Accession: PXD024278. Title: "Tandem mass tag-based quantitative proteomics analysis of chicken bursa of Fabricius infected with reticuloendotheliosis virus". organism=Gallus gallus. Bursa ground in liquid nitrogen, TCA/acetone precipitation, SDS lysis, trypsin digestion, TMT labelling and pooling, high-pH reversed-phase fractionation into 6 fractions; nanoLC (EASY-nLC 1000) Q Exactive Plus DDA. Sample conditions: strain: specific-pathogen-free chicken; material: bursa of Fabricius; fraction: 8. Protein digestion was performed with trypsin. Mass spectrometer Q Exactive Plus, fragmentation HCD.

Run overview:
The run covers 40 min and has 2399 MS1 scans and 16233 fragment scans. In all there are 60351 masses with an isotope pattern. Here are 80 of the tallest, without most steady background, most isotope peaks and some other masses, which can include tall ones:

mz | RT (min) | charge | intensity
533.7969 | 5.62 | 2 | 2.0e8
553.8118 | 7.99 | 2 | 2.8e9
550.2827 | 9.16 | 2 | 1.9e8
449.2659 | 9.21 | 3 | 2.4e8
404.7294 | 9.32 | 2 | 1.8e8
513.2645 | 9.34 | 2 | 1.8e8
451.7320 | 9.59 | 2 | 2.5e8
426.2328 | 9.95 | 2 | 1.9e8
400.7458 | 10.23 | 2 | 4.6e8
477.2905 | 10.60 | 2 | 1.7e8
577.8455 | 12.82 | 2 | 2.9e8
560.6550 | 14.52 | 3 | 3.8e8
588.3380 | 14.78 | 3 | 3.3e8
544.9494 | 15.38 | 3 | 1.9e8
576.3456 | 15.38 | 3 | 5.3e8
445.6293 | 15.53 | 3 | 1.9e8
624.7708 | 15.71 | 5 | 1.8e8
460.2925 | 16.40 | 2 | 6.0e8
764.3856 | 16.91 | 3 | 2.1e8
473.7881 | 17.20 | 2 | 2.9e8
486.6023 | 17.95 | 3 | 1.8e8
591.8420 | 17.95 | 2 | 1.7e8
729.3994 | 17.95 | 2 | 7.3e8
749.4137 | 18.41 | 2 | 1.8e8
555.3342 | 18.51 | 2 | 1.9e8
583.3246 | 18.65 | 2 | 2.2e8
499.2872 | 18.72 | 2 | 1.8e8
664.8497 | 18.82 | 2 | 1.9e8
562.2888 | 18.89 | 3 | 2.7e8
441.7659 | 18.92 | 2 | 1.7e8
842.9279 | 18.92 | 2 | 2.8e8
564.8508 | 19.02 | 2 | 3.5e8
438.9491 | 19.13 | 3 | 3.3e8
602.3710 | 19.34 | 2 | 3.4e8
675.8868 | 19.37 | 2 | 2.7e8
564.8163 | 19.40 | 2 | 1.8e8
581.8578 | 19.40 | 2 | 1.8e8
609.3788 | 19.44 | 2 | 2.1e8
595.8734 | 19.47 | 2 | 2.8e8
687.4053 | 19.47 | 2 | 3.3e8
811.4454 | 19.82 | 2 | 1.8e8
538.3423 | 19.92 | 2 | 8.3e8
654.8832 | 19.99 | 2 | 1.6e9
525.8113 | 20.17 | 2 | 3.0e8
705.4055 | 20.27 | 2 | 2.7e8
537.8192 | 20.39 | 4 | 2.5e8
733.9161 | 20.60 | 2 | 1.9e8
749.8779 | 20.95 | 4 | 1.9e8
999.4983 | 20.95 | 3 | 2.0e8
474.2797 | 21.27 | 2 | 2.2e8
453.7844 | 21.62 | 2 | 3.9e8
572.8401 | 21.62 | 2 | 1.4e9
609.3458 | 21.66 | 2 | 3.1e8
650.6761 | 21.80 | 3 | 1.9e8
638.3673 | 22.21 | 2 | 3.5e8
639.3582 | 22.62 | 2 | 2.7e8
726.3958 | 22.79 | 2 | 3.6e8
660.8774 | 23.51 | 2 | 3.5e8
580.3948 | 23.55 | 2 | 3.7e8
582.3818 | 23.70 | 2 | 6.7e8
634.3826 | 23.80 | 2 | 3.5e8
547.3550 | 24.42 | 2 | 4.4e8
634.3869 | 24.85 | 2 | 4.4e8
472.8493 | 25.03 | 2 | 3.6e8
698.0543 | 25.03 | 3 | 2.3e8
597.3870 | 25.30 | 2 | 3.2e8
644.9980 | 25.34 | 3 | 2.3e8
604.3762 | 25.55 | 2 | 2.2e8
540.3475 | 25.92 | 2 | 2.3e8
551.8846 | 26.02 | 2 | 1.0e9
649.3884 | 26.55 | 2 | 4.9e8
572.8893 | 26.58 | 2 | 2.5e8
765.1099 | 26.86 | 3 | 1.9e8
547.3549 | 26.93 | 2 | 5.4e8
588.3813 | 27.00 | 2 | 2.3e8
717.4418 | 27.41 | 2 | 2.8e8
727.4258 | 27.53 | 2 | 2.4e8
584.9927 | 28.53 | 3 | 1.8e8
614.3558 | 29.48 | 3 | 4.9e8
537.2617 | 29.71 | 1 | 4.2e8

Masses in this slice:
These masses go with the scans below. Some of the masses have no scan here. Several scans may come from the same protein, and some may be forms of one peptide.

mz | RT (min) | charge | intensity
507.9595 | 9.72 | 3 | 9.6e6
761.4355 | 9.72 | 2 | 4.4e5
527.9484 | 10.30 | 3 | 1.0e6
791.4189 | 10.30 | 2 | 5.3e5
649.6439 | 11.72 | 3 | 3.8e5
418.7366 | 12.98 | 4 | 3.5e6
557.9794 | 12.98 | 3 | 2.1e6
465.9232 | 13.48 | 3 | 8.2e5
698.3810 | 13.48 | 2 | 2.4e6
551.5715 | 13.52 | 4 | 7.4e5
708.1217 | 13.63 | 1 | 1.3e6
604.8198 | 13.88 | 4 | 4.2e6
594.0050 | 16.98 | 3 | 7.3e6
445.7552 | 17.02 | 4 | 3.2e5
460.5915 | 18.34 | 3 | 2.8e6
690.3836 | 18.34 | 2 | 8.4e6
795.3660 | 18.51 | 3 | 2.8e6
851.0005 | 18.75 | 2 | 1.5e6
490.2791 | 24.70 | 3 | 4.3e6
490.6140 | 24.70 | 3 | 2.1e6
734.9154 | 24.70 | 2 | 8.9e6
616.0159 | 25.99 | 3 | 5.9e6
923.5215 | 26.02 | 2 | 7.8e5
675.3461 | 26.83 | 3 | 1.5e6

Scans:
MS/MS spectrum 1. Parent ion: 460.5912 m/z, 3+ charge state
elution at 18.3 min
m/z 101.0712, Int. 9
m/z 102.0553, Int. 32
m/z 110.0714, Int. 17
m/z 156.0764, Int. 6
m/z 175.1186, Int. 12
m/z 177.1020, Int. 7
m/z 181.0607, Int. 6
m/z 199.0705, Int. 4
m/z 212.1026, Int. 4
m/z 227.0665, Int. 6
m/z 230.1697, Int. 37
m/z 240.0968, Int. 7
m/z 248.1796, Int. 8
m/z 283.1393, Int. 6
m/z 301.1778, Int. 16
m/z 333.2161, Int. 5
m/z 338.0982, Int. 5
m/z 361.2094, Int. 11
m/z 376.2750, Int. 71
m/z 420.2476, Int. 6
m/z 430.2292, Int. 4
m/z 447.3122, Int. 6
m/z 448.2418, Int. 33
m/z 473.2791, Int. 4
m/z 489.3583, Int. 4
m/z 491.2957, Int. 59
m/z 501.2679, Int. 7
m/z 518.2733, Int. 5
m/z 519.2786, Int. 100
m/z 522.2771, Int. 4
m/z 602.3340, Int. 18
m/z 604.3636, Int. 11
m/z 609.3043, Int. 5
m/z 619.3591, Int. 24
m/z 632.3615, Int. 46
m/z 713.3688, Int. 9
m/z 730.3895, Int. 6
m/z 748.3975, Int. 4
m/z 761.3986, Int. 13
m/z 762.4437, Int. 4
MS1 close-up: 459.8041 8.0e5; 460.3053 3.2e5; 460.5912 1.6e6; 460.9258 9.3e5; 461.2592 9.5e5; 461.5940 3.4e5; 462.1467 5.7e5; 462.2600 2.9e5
Peak annotations: Imm-Q (101.0712), Imm-E (102.0553), tag ion (230.1697), y3-H2O++ (301.1778), a1 (333.2161), b1 (361.2094), y1 (376.2750), a2 (420.2476), b2-H2O (430.2292), b2 (448.2418), y2 (491.2957), b3-H2O (501.2679), b3 (519.2786), y3-NH3 (602.3340), a4 (604.3636), y3 (619.3591), b4 (632.3615), y4-H2O (730.3895), y4 (748.3975), b5 (761.3986)
Candidate sequences:
1) (+229.16)-MSALEQDK(+229.16)	99%
From: Desmoplakin (DSP, A0A8V0Y884)

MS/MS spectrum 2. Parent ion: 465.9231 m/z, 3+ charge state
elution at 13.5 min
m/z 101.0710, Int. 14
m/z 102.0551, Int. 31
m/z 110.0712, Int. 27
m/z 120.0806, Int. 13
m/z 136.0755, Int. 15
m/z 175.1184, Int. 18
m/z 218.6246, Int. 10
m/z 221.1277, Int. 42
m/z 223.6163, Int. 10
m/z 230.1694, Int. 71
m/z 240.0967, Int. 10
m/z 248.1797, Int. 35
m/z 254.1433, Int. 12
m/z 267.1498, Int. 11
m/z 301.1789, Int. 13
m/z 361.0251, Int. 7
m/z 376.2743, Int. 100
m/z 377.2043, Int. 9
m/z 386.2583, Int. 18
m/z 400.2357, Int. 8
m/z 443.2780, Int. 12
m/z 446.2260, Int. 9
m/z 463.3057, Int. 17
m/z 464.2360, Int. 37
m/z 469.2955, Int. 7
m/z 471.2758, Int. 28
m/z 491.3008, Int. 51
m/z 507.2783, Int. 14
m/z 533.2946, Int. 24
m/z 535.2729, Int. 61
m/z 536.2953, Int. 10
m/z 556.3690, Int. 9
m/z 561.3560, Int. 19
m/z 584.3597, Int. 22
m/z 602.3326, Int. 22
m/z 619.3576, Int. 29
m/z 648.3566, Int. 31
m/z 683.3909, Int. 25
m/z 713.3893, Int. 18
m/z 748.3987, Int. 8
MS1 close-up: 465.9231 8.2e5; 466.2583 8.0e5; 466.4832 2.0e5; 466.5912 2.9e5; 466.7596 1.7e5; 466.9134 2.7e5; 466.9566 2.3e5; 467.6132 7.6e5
Against scan 1, this peptide measures about 16.00 Da heavier. Shared peaks include that scan's y1, y2, y3 and y4. Moved by the same mass: scan 1's b1 to 377.2043, b2 to 464.2360, b3 to 535.2729, b4 to 648.3566.
Peak annotations: Imm-Q (101.0710), Imm-E (102.0551), tag ion (230.1694), y3-H2O++ (301.1789), y1 (376.2743), b1 (377.2043), b2-CH4SO (400.2357), b2-H2O (446.2260), b2 (464.2360), b3-CH4SO (471.2758), y2 (491.3008), a3 (507.2783), b3 (535.2729), b4-CH4SO (584.3597), y3-NH3 (602.3326), y3 (619.3576), b4 (648.3566), y4 (748.3987)
Candidate sequences:
1) (+229.16)-M(+15.99)SALEQDK(+229.16)	99%
From: Desmoplakin (DSP, A0A8V0Y884)

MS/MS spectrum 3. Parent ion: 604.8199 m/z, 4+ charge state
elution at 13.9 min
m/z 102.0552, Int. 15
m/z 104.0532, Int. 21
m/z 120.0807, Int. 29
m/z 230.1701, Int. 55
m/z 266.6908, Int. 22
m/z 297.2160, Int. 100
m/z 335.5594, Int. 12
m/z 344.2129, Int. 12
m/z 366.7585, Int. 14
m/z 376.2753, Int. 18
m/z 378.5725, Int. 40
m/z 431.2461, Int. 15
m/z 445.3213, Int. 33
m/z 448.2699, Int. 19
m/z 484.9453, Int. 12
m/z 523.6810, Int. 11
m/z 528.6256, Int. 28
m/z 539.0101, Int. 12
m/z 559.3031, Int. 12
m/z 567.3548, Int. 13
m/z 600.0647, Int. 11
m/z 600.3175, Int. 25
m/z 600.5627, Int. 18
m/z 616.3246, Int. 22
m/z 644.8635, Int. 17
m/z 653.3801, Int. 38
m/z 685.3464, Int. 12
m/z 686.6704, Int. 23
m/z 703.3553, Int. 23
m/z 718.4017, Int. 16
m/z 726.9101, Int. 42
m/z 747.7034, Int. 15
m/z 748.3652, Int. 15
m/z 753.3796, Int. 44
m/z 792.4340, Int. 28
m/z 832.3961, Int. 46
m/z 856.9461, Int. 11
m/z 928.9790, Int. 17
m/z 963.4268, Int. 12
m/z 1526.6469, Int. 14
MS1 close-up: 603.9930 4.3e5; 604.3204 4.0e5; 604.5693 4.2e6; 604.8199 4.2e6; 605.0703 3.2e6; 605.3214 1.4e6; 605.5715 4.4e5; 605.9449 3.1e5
Peak annotations: Imm-E (102.0552), Imm-M (104.0532), Imm-F (120.0807), tag ion (230.1701), y2++ (266.6908), y3+++ (297.2160), y4+++ (335.5594), b1 (344.2129), y1 (376.2753), y5+++ (378.5725), b2 (431.2461), y3++ (445.3213), y8+++ (484.9453), y9+++ (528.6256), b3 (559.3031), y5++ (567.3548), p-H2O++++ (600.0647), p-NH3++++ (600.3175), p-NH3++++ isotope (600.5627), b4 (616.3246), y7-NH3++ (644.8635), y7++ (653.3801), b5-H2O (685.3464), b5 (703.3553), y8-NH3++ (718.4017), y8++ (726.9101), y9++ (792.4340), b6 (832.3961), y10++ (856.9461), y12++ (928.9790)
Candidate sequences:
1) (+229.16)-NSQGSEMFGDEDK(+229.16)RK(+229.16) with an M+1 precursor	99%
From: Desmoplakin (DSP, A0A8V0Y884)

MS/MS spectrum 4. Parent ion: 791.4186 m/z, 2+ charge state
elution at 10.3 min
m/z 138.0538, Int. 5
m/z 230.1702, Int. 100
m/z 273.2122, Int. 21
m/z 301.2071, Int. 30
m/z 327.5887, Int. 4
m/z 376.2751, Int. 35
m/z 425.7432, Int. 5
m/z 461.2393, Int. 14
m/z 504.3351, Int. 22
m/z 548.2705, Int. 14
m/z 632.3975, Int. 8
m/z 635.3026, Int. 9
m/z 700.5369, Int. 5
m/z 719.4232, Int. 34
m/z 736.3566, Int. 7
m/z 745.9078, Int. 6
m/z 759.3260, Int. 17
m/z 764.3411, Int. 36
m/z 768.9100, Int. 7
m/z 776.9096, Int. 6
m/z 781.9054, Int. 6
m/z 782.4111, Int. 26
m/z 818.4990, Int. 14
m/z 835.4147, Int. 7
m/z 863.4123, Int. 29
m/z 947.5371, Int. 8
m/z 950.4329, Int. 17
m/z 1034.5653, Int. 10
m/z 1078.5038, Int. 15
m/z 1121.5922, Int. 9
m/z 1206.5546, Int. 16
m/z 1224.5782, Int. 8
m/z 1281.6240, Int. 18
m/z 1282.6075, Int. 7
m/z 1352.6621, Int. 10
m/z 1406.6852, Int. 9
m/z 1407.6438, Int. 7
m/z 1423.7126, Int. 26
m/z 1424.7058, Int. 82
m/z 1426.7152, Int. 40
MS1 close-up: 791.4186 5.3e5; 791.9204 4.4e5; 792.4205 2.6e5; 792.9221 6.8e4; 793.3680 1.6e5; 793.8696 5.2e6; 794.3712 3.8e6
Peak annotations: tag ion (230.1702), a1 (273.2122), b1 (301.2071), y1 (376.2751), b2 (461.2393), y2 (504.3351), b3 (548.2705), y3 (632.3975), b4 (635.3026), y4 (719.4232), b5 (764.3411), p-H2O++ (782.4111), y5 (818.4990), a6 (835.4147), b6 (863.4123), y6 (947.5371), b7 (950.4329), y7 (1034.5653), b8 (1078.5038), y8 (1121.5922), b9 (1206.5546), y9 (1281.6240)
Candidate sequences:
1) (+229.16)-AC(+57.02)SSEVSQQK(+229.16)	99%
From: Desmoplakin (DSP, A0A8V0Y884)

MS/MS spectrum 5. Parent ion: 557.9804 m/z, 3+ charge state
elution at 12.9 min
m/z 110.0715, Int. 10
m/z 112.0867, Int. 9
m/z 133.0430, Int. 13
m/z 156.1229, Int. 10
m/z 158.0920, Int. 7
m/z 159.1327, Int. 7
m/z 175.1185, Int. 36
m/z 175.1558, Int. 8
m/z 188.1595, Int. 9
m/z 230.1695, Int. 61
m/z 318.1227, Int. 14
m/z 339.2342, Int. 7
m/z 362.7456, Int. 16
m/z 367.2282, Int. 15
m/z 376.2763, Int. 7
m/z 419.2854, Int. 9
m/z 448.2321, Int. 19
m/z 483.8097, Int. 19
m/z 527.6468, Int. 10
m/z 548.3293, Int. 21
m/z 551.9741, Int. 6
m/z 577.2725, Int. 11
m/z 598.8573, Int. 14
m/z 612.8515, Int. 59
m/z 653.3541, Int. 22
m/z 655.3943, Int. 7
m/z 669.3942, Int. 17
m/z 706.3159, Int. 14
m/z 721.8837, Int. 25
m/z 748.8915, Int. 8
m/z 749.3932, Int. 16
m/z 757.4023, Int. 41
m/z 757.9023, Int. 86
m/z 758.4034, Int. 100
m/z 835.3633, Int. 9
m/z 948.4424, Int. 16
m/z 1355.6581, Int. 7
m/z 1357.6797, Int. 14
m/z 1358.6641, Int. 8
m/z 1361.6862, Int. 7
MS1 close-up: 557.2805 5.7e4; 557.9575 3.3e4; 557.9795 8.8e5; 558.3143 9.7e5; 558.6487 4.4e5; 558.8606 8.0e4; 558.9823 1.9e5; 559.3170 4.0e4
Peak annotations: Imm-H (110.0715), Imm-R-NH3 (112.0867), Imm-C(cam) (133.0430), y1-NH3 (158.0920), y1 (175.1185), tag ion (230.1695), y2-NH3 (318.1227), a1 (339.2342), b2++ (362.7456), b1 (367.2282), b3++ (419.2854), y3 (448.2321), b4++ (483.8097), b5++ (548.3293), p-H2O+++ (551.9741), y4 (577.2725), b6++ (612.8515), y8++ (653.3541), b7++ (669.3942), y5 (706.3159), y6 (835.3633), y7 (948.4424)
Candidate sequences:
1) (+229.16)-HK(+229.16)LEEELC(+57.02)R	99%
From: Desmoplakin (DSP, A0A8V0Y884)

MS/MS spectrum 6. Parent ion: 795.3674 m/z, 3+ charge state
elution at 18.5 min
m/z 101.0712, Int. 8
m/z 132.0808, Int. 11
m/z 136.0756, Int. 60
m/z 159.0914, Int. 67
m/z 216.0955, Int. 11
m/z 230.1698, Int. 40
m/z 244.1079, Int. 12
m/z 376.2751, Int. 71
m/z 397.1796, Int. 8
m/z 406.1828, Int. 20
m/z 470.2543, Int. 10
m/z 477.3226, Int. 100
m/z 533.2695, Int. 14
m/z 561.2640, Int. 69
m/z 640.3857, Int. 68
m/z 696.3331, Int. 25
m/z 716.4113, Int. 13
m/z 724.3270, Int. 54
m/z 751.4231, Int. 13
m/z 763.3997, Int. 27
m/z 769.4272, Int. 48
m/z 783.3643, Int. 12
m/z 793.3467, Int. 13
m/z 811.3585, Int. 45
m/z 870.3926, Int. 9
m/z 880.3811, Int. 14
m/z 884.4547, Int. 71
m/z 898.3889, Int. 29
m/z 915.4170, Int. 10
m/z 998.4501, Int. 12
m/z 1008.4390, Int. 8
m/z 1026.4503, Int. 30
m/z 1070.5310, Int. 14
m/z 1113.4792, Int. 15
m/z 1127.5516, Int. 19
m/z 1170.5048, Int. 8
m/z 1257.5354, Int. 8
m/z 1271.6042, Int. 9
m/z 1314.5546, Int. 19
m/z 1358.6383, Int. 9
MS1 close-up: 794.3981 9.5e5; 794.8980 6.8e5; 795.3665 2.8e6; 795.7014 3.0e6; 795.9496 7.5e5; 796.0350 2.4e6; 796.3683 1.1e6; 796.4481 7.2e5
Peak annotations: Imm-Q (101.0712), Imm-Y (136.0756), Imm-W (159.0914), SQ internal (216.0955), tag ion (230.1698), GW internal (244.1079), y1 (376.2751), y2 (477.3226), a4 (533.2695), b4 (561.2640), y3 (640.3857), a5 (696.3331), b5 (724.3270), y4-H2O (751.4231), y4 (769.4272), a6 (783.3643), b6-H2O (793.3467), b6 (811.3585), a7 (870.3926), b7-H2O (880.3811), y5 (884.4547), b7 (898.3889), a8 (998.4501), b8-H2O (1008.4390), b8 (1026.4503), y6 (1070.5310), b9 (1113.4792), y7 (1127.5516), b10 (1170.5048), b11 (1257.5354), y9 (1271.6042), b12 (1314.5546), y10 (1358.6383)
Candidate sequences:
1) (+229.16)-GGGC(+57.02)YSSQSGSGWDEYTK(+229.16)	99%
From: Desmoplakin (DSP, A0A8V0Y884)

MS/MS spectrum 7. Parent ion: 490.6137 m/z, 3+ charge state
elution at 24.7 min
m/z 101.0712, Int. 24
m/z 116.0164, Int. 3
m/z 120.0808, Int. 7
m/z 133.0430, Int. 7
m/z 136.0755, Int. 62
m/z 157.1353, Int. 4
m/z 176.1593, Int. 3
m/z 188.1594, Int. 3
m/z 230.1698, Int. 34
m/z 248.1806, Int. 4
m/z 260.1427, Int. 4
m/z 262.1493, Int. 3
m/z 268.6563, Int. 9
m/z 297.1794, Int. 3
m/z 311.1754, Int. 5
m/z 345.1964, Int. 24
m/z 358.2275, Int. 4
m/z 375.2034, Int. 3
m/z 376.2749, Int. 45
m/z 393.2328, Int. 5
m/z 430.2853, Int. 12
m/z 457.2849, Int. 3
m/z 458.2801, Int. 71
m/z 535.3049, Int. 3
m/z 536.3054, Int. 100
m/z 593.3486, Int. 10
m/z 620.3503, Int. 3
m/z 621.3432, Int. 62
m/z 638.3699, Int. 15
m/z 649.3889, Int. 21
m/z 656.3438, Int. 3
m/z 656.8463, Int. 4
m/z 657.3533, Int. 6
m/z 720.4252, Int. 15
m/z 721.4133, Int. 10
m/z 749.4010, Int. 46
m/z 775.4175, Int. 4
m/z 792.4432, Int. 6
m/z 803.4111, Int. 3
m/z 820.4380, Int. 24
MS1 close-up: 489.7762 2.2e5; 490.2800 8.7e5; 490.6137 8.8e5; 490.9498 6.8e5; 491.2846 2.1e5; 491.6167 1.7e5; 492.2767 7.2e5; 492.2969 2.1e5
Peak annotations: Imm-Q (101.0712), Imm-C(cam) (133.0430), Imm-Y (136.0755), tag ion (230.1698), y2-NH3++ (260.1427), y2++ (268.6563), b1 (345.1964), y1 (376.2749), a2 (430.2853), b2 (458.2801), y2 (536.3054), a3 (593.3486), b3 (621.3432), y3 (649.3889), y4 (720.4252), b4 (749.4010), a5 (792.4432), b5-NH3 (803.4111), b5 (820.4380)
Candidate sequences:
1) (+229.16)-DLYQALC(+57.02)K(+229.16) with an M+1 precursor	99%
From: Desmoplakin (DSP, A0A8V0Y884)

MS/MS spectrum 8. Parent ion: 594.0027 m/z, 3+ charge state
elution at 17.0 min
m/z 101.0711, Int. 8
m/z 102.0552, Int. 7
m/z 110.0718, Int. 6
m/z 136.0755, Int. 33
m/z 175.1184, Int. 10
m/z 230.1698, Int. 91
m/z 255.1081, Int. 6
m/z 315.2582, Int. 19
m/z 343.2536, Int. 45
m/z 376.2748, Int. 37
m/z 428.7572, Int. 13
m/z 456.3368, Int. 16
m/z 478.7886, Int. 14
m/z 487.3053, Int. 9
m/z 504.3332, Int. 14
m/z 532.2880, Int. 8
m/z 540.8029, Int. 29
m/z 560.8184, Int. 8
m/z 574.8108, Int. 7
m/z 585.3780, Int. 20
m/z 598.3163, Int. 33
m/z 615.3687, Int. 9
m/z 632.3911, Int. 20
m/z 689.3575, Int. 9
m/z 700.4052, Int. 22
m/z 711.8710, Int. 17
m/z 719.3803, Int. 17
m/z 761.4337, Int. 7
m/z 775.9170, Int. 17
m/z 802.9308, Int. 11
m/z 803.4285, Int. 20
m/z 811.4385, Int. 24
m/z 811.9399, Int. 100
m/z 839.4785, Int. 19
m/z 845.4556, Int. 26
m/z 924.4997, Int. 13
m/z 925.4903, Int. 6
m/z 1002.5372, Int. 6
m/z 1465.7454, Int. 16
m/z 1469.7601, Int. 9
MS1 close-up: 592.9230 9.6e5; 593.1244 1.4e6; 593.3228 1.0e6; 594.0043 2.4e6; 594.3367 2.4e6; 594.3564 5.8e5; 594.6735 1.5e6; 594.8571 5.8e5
Peak annotations: Imm-Q (101.0711), Imm-E (102.0552), Imm-Y (136.0755), tag ion (230.1698), a1 (315.2582), b1 (343.2536), y1 (376.2748), b5++ (428.7572), b2 (456.3368), y2-NH3 (487.3053), y2 (504.3332), y6-NH3++ (532.2880), y6++ (540.8029), b7++ (574.8108), b3 (585.3780), y7++ (598.3163), y3-NH3 (615.3687), y3 (632.3911), b4 (700.4052), y9++ (719.3803), y4 (761.4337), b5-NH3 (839.4785), y5 (924.4997), b6-NH3 (1002.5372)
Candidate sequences:
1) (+229.16)-LLEDRYEQQK(+229.16)	99%
From: Desmoplakin (DSP, A0A8V0Y884)

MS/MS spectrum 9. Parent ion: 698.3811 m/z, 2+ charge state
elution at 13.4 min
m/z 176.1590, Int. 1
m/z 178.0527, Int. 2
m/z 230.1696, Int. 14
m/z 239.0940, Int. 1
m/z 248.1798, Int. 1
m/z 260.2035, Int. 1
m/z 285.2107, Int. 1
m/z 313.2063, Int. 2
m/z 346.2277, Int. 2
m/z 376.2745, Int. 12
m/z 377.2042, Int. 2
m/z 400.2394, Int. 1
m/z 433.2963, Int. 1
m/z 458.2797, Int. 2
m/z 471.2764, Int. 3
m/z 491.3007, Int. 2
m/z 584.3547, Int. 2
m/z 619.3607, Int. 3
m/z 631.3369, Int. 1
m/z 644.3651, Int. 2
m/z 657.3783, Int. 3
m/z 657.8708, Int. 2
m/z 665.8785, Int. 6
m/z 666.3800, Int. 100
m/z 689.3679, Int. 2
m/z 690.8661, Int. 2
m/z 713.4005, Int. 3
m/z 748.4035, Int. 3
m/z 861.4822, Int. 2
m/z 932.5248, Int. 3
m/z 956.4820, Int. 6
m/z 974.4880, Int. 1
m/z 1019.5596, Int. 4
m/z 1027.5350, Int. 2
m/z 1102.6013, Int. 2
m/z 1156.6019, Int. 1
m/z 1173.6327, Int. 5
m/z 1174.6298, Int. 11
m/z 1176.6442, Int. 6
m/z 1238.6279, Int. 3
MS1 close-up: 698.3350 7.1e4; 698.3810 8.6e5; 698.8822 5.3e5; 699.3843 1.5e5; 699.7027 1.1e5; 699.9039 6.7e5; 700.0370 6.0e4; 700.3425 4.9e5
Same neutral mass as scan 2, in a different charge state and at about the same time. Recurring here: that scan's b1, y1, y2, y3 and y4.
Peak annotations: tag ion (230.1696), y1 (376.2745), b1 (377.2042), b2-CH4SO (400.2394), b3-CH4SO (471.2764), y2 (491.3007), y3 (619.3607), p-CH4SO++ (666.3800), p-H2O++ (689.3679), b5-CH4SO (713.4005), y4 (748.4035), y5 (861.4822), y6 (932.5248), b7-CH4SO (956.4820), y7 (1019.5596)
Candidate sequences:
1) (+229.16)-M(+15.99)SALEQDK(+229.16)	90%
From: Desmoplakin (DSP, A0A8V0Y884)

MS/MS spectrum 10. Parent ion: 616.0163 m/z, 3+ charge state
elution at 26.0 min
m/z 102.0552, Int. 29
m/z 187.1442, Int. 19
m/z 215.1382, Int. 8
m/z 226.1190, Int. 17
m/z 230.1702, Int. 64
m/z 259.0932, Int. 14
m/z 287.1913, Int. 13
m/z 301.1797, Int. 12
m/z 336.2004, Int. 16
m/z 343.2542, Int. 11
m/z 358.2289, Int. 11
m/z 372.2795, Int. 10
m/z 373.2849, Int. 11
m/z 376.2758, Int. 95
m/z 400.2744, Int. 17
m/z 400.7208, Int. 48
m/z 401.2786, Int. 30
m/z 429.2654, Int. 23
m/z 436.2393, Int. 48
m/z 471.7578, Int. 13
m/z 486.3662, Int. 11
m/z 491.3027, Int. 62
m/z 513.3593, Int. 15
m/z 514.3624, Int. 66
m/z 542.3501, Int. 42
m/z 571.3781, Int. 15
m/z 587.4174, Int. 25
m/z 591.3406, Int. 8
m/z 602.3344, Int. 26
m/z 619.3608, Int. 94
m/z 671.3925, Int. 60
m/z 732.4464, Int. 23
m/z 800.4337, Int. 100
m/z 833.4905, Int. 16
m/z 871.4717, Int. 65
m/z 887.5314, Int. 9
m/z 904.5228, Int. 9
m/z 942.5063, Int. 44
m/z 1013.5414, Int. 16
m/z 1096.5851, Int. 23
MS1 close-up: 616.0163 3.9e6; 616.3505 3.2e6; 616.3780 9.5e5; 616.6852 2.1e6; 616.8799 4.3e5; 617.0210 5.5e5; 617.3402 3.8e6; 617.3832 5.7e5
Peak annotations: Imm-E (102.0552), TI-CO internal (187.1442), TI internal (215.1382), tag ion (230.1702), EE internal (259.0932), y3-H2O++ (301.1797), b1 (358.2289), y1 (376.2758), b2 (429.2654), y2 (491.3027), b3 (542.3501), y3-NH3 (602.3344), y3 (619.3608), b4 (671.3925), y4 (732.4464), b5 (800.4337), y5 (833.4905), b6 (871.4717), y6 (904.5228), b7 (942.5063), b8 (1013.5414), b9-H2O (1096.5851)
Candidate sequences:
1) (+229.16)-QALEEAAATIQDK(+229.16)	99%
From: Desmoplakin (DSP, A0A8V0Y884)

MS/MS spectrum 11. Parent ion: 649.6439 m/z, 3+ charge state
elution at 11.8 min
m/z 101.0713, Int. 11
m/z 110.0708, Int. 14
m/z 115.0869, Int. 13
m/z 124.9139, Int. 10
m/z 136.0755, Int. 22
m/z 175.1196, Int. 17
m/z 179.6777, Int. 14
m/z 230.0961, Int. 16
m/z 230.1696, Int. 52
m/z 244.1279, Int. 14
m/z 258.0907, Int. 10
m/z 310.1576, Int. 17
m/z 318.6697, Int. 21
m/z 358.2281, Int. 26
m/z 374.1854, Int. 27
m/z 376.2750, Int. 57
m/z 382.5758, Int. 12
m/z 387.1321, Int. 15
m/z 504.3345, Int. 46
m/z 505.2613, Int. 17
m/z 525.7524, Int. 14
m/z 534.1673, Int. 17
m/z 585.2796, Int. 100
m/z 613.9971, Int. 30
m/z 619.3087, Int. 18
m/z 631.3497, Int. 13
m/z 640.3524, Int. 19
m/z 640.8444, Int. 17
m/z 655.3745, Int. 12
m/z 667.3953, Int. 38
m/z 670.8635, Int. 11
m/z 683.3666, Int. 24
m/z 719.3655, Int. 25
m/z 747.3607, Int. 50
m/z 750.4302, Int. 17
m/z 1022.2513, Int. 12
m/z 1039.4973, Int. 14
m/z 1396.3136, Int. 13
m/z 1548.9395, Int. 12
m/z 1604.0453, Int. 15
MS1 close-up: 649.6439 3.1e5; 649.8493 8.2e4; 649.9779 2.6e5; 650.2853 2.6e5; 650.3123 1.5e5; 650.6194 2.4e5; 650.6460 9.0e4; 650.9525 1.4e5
Peak annotations: Imm-Q (101.0713), Imm-Y (136.0755), tag ion (230.1696), b1 (358.2281), y1 (376.2750), PC(+57.02)E internal (387.1321), y2 (504.3345), b2 (505.2613), PC(+57.02)EM(+15.99) internal (534.1673), b3 (619.3087), y3 (667.3953), b4-CH4SO (683.3666), a4 (719.3655), b4 (747.3607), y4-CH4SO (750.4302)
Candidate sequences:
1) (+229.16)-QM(+15.99)NQPC(+57.02)EM(+15.99)YQK(+229.16)	99%
From: Desmoplakin (DSP, A0A8V0Y884)

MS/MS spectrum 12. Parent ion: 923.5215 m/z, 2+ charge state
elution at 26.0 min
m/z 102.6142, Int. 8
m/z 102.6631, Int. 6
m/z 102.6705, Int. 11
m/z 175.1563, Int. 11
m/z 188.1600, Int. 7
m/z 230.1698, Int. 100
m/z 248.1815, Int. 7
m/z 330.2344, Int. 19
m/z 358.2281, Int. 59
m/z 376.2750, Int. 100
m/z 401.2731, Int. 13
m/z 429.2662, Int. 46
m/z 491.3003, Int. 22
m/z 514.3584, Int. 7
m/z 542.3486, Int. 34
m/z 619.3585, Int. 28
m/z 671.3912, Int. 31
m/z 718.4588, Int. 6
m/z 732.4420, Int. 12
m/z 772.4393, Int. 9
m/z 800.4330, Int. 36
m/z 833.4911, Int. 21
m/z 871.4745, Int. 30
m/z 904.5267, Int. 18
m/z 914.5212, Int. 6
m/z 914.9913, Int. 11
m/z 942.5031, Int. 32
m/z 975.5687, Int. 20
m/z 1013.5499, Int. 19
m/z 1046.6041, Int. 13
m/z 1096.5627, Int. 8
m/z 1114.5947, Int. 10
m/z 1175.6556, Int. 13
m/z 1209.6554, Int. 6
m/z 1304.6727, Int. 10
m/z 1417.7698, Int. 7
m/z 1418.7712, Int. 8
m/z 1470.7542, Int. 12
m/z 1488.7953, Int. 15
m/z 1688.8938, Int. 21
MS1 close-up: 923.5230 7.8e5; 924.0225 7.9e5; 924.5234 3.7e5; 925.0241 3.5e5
The same neutral mass as scan 10, in a different charge state and at about the same time. Recurring here: scan 10's b7, b8, y1, y2, y3, y4, y5 and y6.
Peak annotations: tag ion (230.1698), a1 (330.2344), b1 (358.2281), y1 (376.2750), a2 (401.2731), b2 (429.2662), y2 (491.3003), a3 (514.3584), b3 (542.3486), y3 (619.3585), b4 (671.3912), y4 (732.4420), a5 (772.4393), b5 (800.4330), y5 (833.4911), b6 (871.4745), y6 (904.5267), p-H2O++ (914.5212), p-NH3++ (914.9913), b7 (942.5031), y7 (975.5687), b8 (1013.5499), y8 (1046.6041), b9 (1114.5947), y9 (1175.6556), b10-H2O (1209.6554), y10 (1304.6727), y11 (1417.7698), y11 isotope (1418.7712), b12 (1470.7542), y12 (1488.7953)
Candidate sequences:
1) (+229.16)-QALEEAAATIQDK(+229.16)	99%
From: Desmoplakin (DSP, A0A8V0Y884)

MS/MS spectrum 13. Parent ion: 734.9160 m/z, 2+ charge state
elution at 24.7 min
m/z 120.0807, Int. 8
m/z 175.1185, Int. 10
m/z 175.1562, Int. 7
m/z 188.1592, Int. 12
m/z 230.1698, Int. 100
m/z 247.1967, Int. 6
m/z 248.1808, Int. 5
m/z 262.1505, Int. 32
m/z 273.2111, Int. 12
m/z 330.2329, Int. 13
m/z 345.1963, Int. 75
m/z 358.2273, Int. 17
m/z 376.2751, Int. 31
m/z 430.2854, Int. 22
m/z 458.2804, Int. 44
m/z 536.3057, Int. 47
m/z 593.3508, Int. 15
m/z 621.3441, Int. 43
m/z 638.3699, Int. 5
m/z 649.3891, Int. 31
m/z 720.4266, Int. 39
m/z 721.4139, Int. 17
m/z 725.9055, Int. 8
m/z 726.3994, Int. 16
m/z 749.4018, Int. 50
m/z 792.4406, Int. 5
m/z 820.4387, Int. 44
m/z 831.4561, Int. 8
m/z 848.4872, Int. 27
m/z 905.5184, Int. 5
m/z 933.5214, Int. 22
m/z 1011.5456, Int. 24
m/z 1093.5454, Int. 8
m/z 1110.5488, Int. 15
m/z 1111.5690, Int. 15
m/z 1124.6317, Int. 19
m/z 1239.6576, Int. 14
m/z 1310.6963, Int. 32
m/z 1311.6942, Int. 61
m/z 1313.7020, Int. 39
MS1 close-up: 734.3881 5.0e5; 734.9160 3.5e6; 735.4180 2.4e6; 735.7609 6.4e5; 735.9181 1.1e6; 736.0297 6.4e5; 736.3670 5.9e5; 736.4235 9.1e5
Peak annotations: tag ion (230.1698), b1 (345.1963), y1 (376.2751), a2 (430.2854), b2 (458.2804), y2 (536.3057), a3 (593.3508), b3 (621.3441), y3 (649.3891), y4 (720.4266), p-H2O++ (725.9055), p-NH3++ (726.3994), b4 (749.4018), a5 (792.4406), b5 (820.4387), y5-NH3 (831.4561), y5 (848.4872), b6 (933.5214), y6 (1011.5456), b7 (1093.5454), y7 (1124.6317)
Candidate sequences:
1) (+229.16)-DLYQALC(+57.02)K(+229.16)	99%
From: Desmoplakin (DSP, A0A8V0Y884)

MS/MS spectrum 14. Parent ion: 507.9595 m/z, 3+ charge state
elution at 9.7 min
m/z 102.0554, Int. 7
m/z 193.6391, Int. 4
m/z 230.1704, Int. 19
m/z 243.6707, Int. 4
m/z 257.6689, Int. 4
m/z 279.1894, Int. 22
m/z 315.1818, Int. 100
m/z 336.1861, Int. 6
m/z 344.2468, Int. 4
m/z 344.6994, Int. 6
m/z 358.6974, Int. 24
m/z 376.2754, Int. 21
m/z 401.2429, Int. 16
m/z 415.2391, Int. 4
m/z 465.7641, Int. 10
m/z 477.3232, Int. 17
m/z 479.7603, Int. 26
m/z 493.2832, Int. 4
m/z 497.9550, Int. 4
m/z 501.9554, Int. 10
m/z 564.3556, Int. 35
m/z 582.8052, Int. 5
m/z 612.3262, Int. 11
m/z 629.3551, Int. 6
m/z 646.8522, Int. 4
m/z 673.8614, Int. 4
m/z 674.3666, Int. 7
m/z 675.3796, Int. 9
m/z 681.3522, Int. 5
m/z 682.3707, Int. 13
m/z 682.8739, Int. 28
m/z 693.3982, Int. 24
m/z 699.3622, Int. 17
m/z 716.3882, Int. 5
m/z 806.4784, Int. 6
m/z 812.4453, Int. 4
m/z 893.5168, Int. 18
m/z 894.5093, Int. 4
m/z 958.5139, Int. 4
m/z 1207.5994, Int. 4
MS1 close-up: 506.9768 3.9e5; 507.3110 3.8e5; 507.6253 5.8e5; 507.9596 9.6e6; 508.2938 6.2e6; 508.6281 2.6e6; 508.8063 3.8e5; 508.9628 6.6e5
Peak annotations: Imm-E (102.0554), b1++ (193.6391), tag ion (230.1704), b2++ (257.6689), b3++ (315.1818), b4++ (358.6974), y1 (376.2754), b5++ (415.2391), y2 (477.3232), b6++ (479.7603), p-H2O+++ (501.9554), y3 (564.3556), b3-NH3 (612.3262), b3 (629.3551), y4 (693.3982), b4-NH3 (699.3622), b4 (716.3882), y5 (806.4784), b5-NH3 (812.4453), y6 (893.5168), b6 (958.5139)
Candidate sequences:
1) (+229.16)-RQDSIESTK(+229.16)	99%
From: Desmoplakin (DSP, A0A8V0Y884)

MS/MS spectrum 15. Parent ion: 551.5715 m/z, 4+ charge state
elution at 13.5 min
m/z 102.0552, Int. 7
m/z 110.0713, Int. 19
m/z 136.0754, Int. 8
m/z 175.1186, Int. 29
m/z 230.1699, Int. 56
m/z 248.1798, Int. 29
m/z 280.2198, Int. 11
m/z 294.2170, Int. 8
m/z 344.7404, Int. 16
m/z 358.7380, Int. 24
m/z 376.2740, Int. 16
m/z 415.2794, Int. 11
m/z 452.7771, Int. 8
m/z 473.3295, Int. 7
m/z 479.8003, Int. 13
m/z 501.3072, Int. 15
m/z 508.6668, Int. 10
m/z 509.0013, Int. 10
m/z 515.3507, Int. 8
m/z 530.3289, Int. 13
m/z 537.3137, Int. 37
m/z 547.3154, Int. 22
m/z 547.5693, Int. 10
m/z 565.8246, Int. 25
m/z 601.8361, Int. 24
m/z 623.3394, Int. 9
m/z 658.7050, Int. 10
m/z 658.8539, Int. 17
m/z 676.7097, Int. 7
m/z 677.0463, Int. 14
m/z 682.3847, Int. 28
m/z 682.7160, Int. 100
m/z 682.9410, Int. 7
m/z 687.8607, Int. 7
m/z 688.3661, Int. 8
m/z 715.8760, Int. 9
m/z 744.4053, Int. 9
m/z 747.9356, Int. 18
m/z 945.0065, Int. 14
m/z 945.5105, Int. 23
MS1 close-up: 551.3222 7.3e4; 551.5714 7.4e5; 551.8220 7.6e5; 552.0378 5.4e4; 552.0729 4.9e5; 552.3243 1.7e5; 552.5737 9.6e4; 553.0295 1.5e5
Peak annotations: Imm-E (102.0552), y1 (175.1186), tag ion (230.1699), b1++ (294.2170), b2++ (358.7380), b3++ (415.2794), b4++ (479.8003), y6++ (501.3072), y2-NH3 (515.3507), b5++ (537.3137), p-NH3++++ (547.3154), p-NH3++++ isotope (547.5693), y7++ (565.8246), b6++ (601.8361), y8++ (623.3394), b7++ (658.8539), y9++ (687.8607), y9++ isotope (688.3661), b8++ (715.8760), y10++ (744.4053)
Candidate sequences:
1) (+229.16)-K(+229.16)ELEDENNQLK(+229.16)R	99%
From: Desmoplakin (DSP, A0A8V0Y884)

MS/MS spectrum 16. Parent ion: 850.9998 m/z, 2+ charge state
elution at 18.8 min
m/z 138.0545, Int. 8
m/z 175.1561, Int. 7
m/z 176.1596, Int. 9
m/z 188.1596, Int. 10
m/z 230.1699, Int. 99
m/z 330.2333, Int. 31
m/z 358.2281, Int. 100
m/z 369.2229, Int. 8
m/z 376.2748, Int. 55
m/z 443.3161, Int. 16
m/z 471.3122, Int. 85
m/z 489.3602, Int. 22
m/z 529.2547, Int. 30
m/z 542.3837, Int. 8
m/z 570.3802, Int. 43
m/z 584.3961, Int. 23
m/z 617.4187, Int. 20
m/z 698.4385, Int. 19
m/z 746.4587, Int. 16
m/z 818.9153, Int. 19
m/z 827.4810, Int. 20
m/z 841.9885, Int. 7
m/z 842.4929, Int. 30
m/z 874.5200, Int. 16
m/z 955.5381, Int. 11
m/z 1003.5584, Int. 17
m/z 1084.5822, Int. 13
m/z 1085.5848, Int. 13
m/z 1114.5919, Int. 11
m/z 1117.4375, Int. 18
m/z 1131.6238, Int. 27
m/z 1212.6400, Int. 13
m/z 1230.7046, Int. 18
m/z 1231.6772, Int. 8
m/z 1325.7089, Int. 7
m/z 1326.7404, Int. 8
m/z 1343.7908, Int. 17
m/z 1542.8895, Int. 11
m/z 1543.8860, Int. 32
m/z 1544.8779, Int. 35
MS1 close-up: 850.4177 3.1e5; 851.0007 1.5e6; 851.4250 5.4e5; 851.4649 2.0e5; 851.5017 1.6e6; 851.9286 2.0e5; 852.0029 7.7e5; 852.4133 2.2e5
Peak annotations: tag ion (230.1699), a1 (330.2333), b1 (358.2281), y1 (376.2748), a2 (443.3161), b2 (471.3122), y2 (489.3602), a3 (542.3837), b3 (570.3802), y3 (617.4187), b4 (698.4385), y4 (746.4587), b5 (827.4810), p-H2O++ (841.9885), p-NH3++ (842.4929), y5 (874.5200), b6 (955.5381), y6 (1003.5584), b7 (1084.5822), b7 isotope (1085.5848), y7-NH3 (1114.5919), y7 (1131.6238), b8 (1212.6400), y9-NH3 (1326.7404)
Candidate sequences:
1) (+229.16)-QLVQEQEQLK(+229.16)	99%
From: Desmoplakin (DSP, A0A8V0Y884)

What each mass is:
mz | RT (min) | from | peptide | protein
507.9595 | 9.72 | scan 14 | (+229.16)-RQDSIESTK(+229.16) | DSP
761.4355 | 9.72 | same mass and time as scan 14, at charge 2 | (+229.16)-RQDSIESTK(+229.16) | DSP
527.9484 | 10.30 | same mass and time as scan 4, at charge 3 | (+229.16)-AC(+57.02)SSEVSQQK(+229.16) | DSP
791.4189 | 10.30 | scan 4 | (+229.16)-AC(+57.02)SSEVSQQK(+229.16) | DSP
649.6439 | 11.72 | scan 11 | (+229.16)-QM(+15.99)NQPC(+57.02)EM(+15.99)YQK(+229.16) | DSP
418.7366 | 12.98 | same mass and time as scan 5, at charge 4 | (+229.16)-HK(+229.16)LEEELC(+57.02)R | DSP
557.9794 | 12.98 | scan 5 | (+229.16)-HK(+229.16)LEEELC(+57.02)R | DSP
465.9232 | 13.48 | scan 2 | (+229.16)-M(+15.99)SALEQDK(+229.16) | DSP
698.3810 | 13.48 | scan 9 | (+229.16)-M(+15.99)SALEQDK(+229.16) | DSP
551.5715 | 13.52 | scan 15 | (+229.16)-K(+229.16)ELEDENNQLK(+229.16)R | DSP
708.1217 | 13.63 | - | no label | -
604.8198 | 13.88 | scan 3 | (+229.16)-NSQGSEMFGDEDK(+229.16)RK(+229.16) with an M+1 precursor | DSP
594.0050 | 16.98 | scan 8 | (+229.16)-LLEDRYEQQK(+229.16) | DSP
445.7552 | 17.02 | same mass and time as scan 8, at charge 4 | (+229.16)-LLEDRYEQQK(+229.16) | DSP
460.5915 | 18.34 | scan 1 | (+229.16)-MSALEQDK(+229.16) | DSP
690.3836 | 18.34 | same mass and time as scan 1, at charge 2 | (+229.16)-MSALEQDK(+229.16) | DSP
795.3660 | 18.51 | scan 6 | (+229.16)-GGGC(+57.02)YSSQSGSGWDEYTK(+229.16) | DSP
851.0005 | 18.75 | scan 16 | (+229.16)-QLVQEQEQLK(+229.16) | DSP
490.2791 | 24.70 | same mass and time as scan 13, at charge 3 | (+229.16)-DLYQALC(+57.02)K(+229.16) | DSP
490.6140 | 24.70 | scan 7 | (+229.16)-DLYQALC(+57.02)K(+229.16) with an M+1 precursor | DSP
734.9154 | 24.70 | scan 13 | (+229.16)-DLYQALC(+57.02)K(+229.16) | DSP
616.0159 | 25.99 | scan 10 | (+229.16)-QALEEAAATIQDK(+229.16) | DSP
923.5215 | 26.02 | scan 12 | (+229.16)-QALEEAAATIQDK(+229.16) | DSP
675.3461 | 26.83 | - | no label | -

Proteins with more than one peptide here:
- Scans 1, 2, 3, 4, 5, 6, 7, 8, 9, 10, 11, 12, 13, 14, 15 and 16: 12 peptides of Desmoplakin (DSP, A0A8V0Y884). These scans cover residues 137-147, 175-192, 600-614, 898-905, 913-921, 1132-1141, 1284-1293, 1316-1328, 1503-1514, 1576-1584, 1672-1681 and 1823-1830 of its 2861 residues.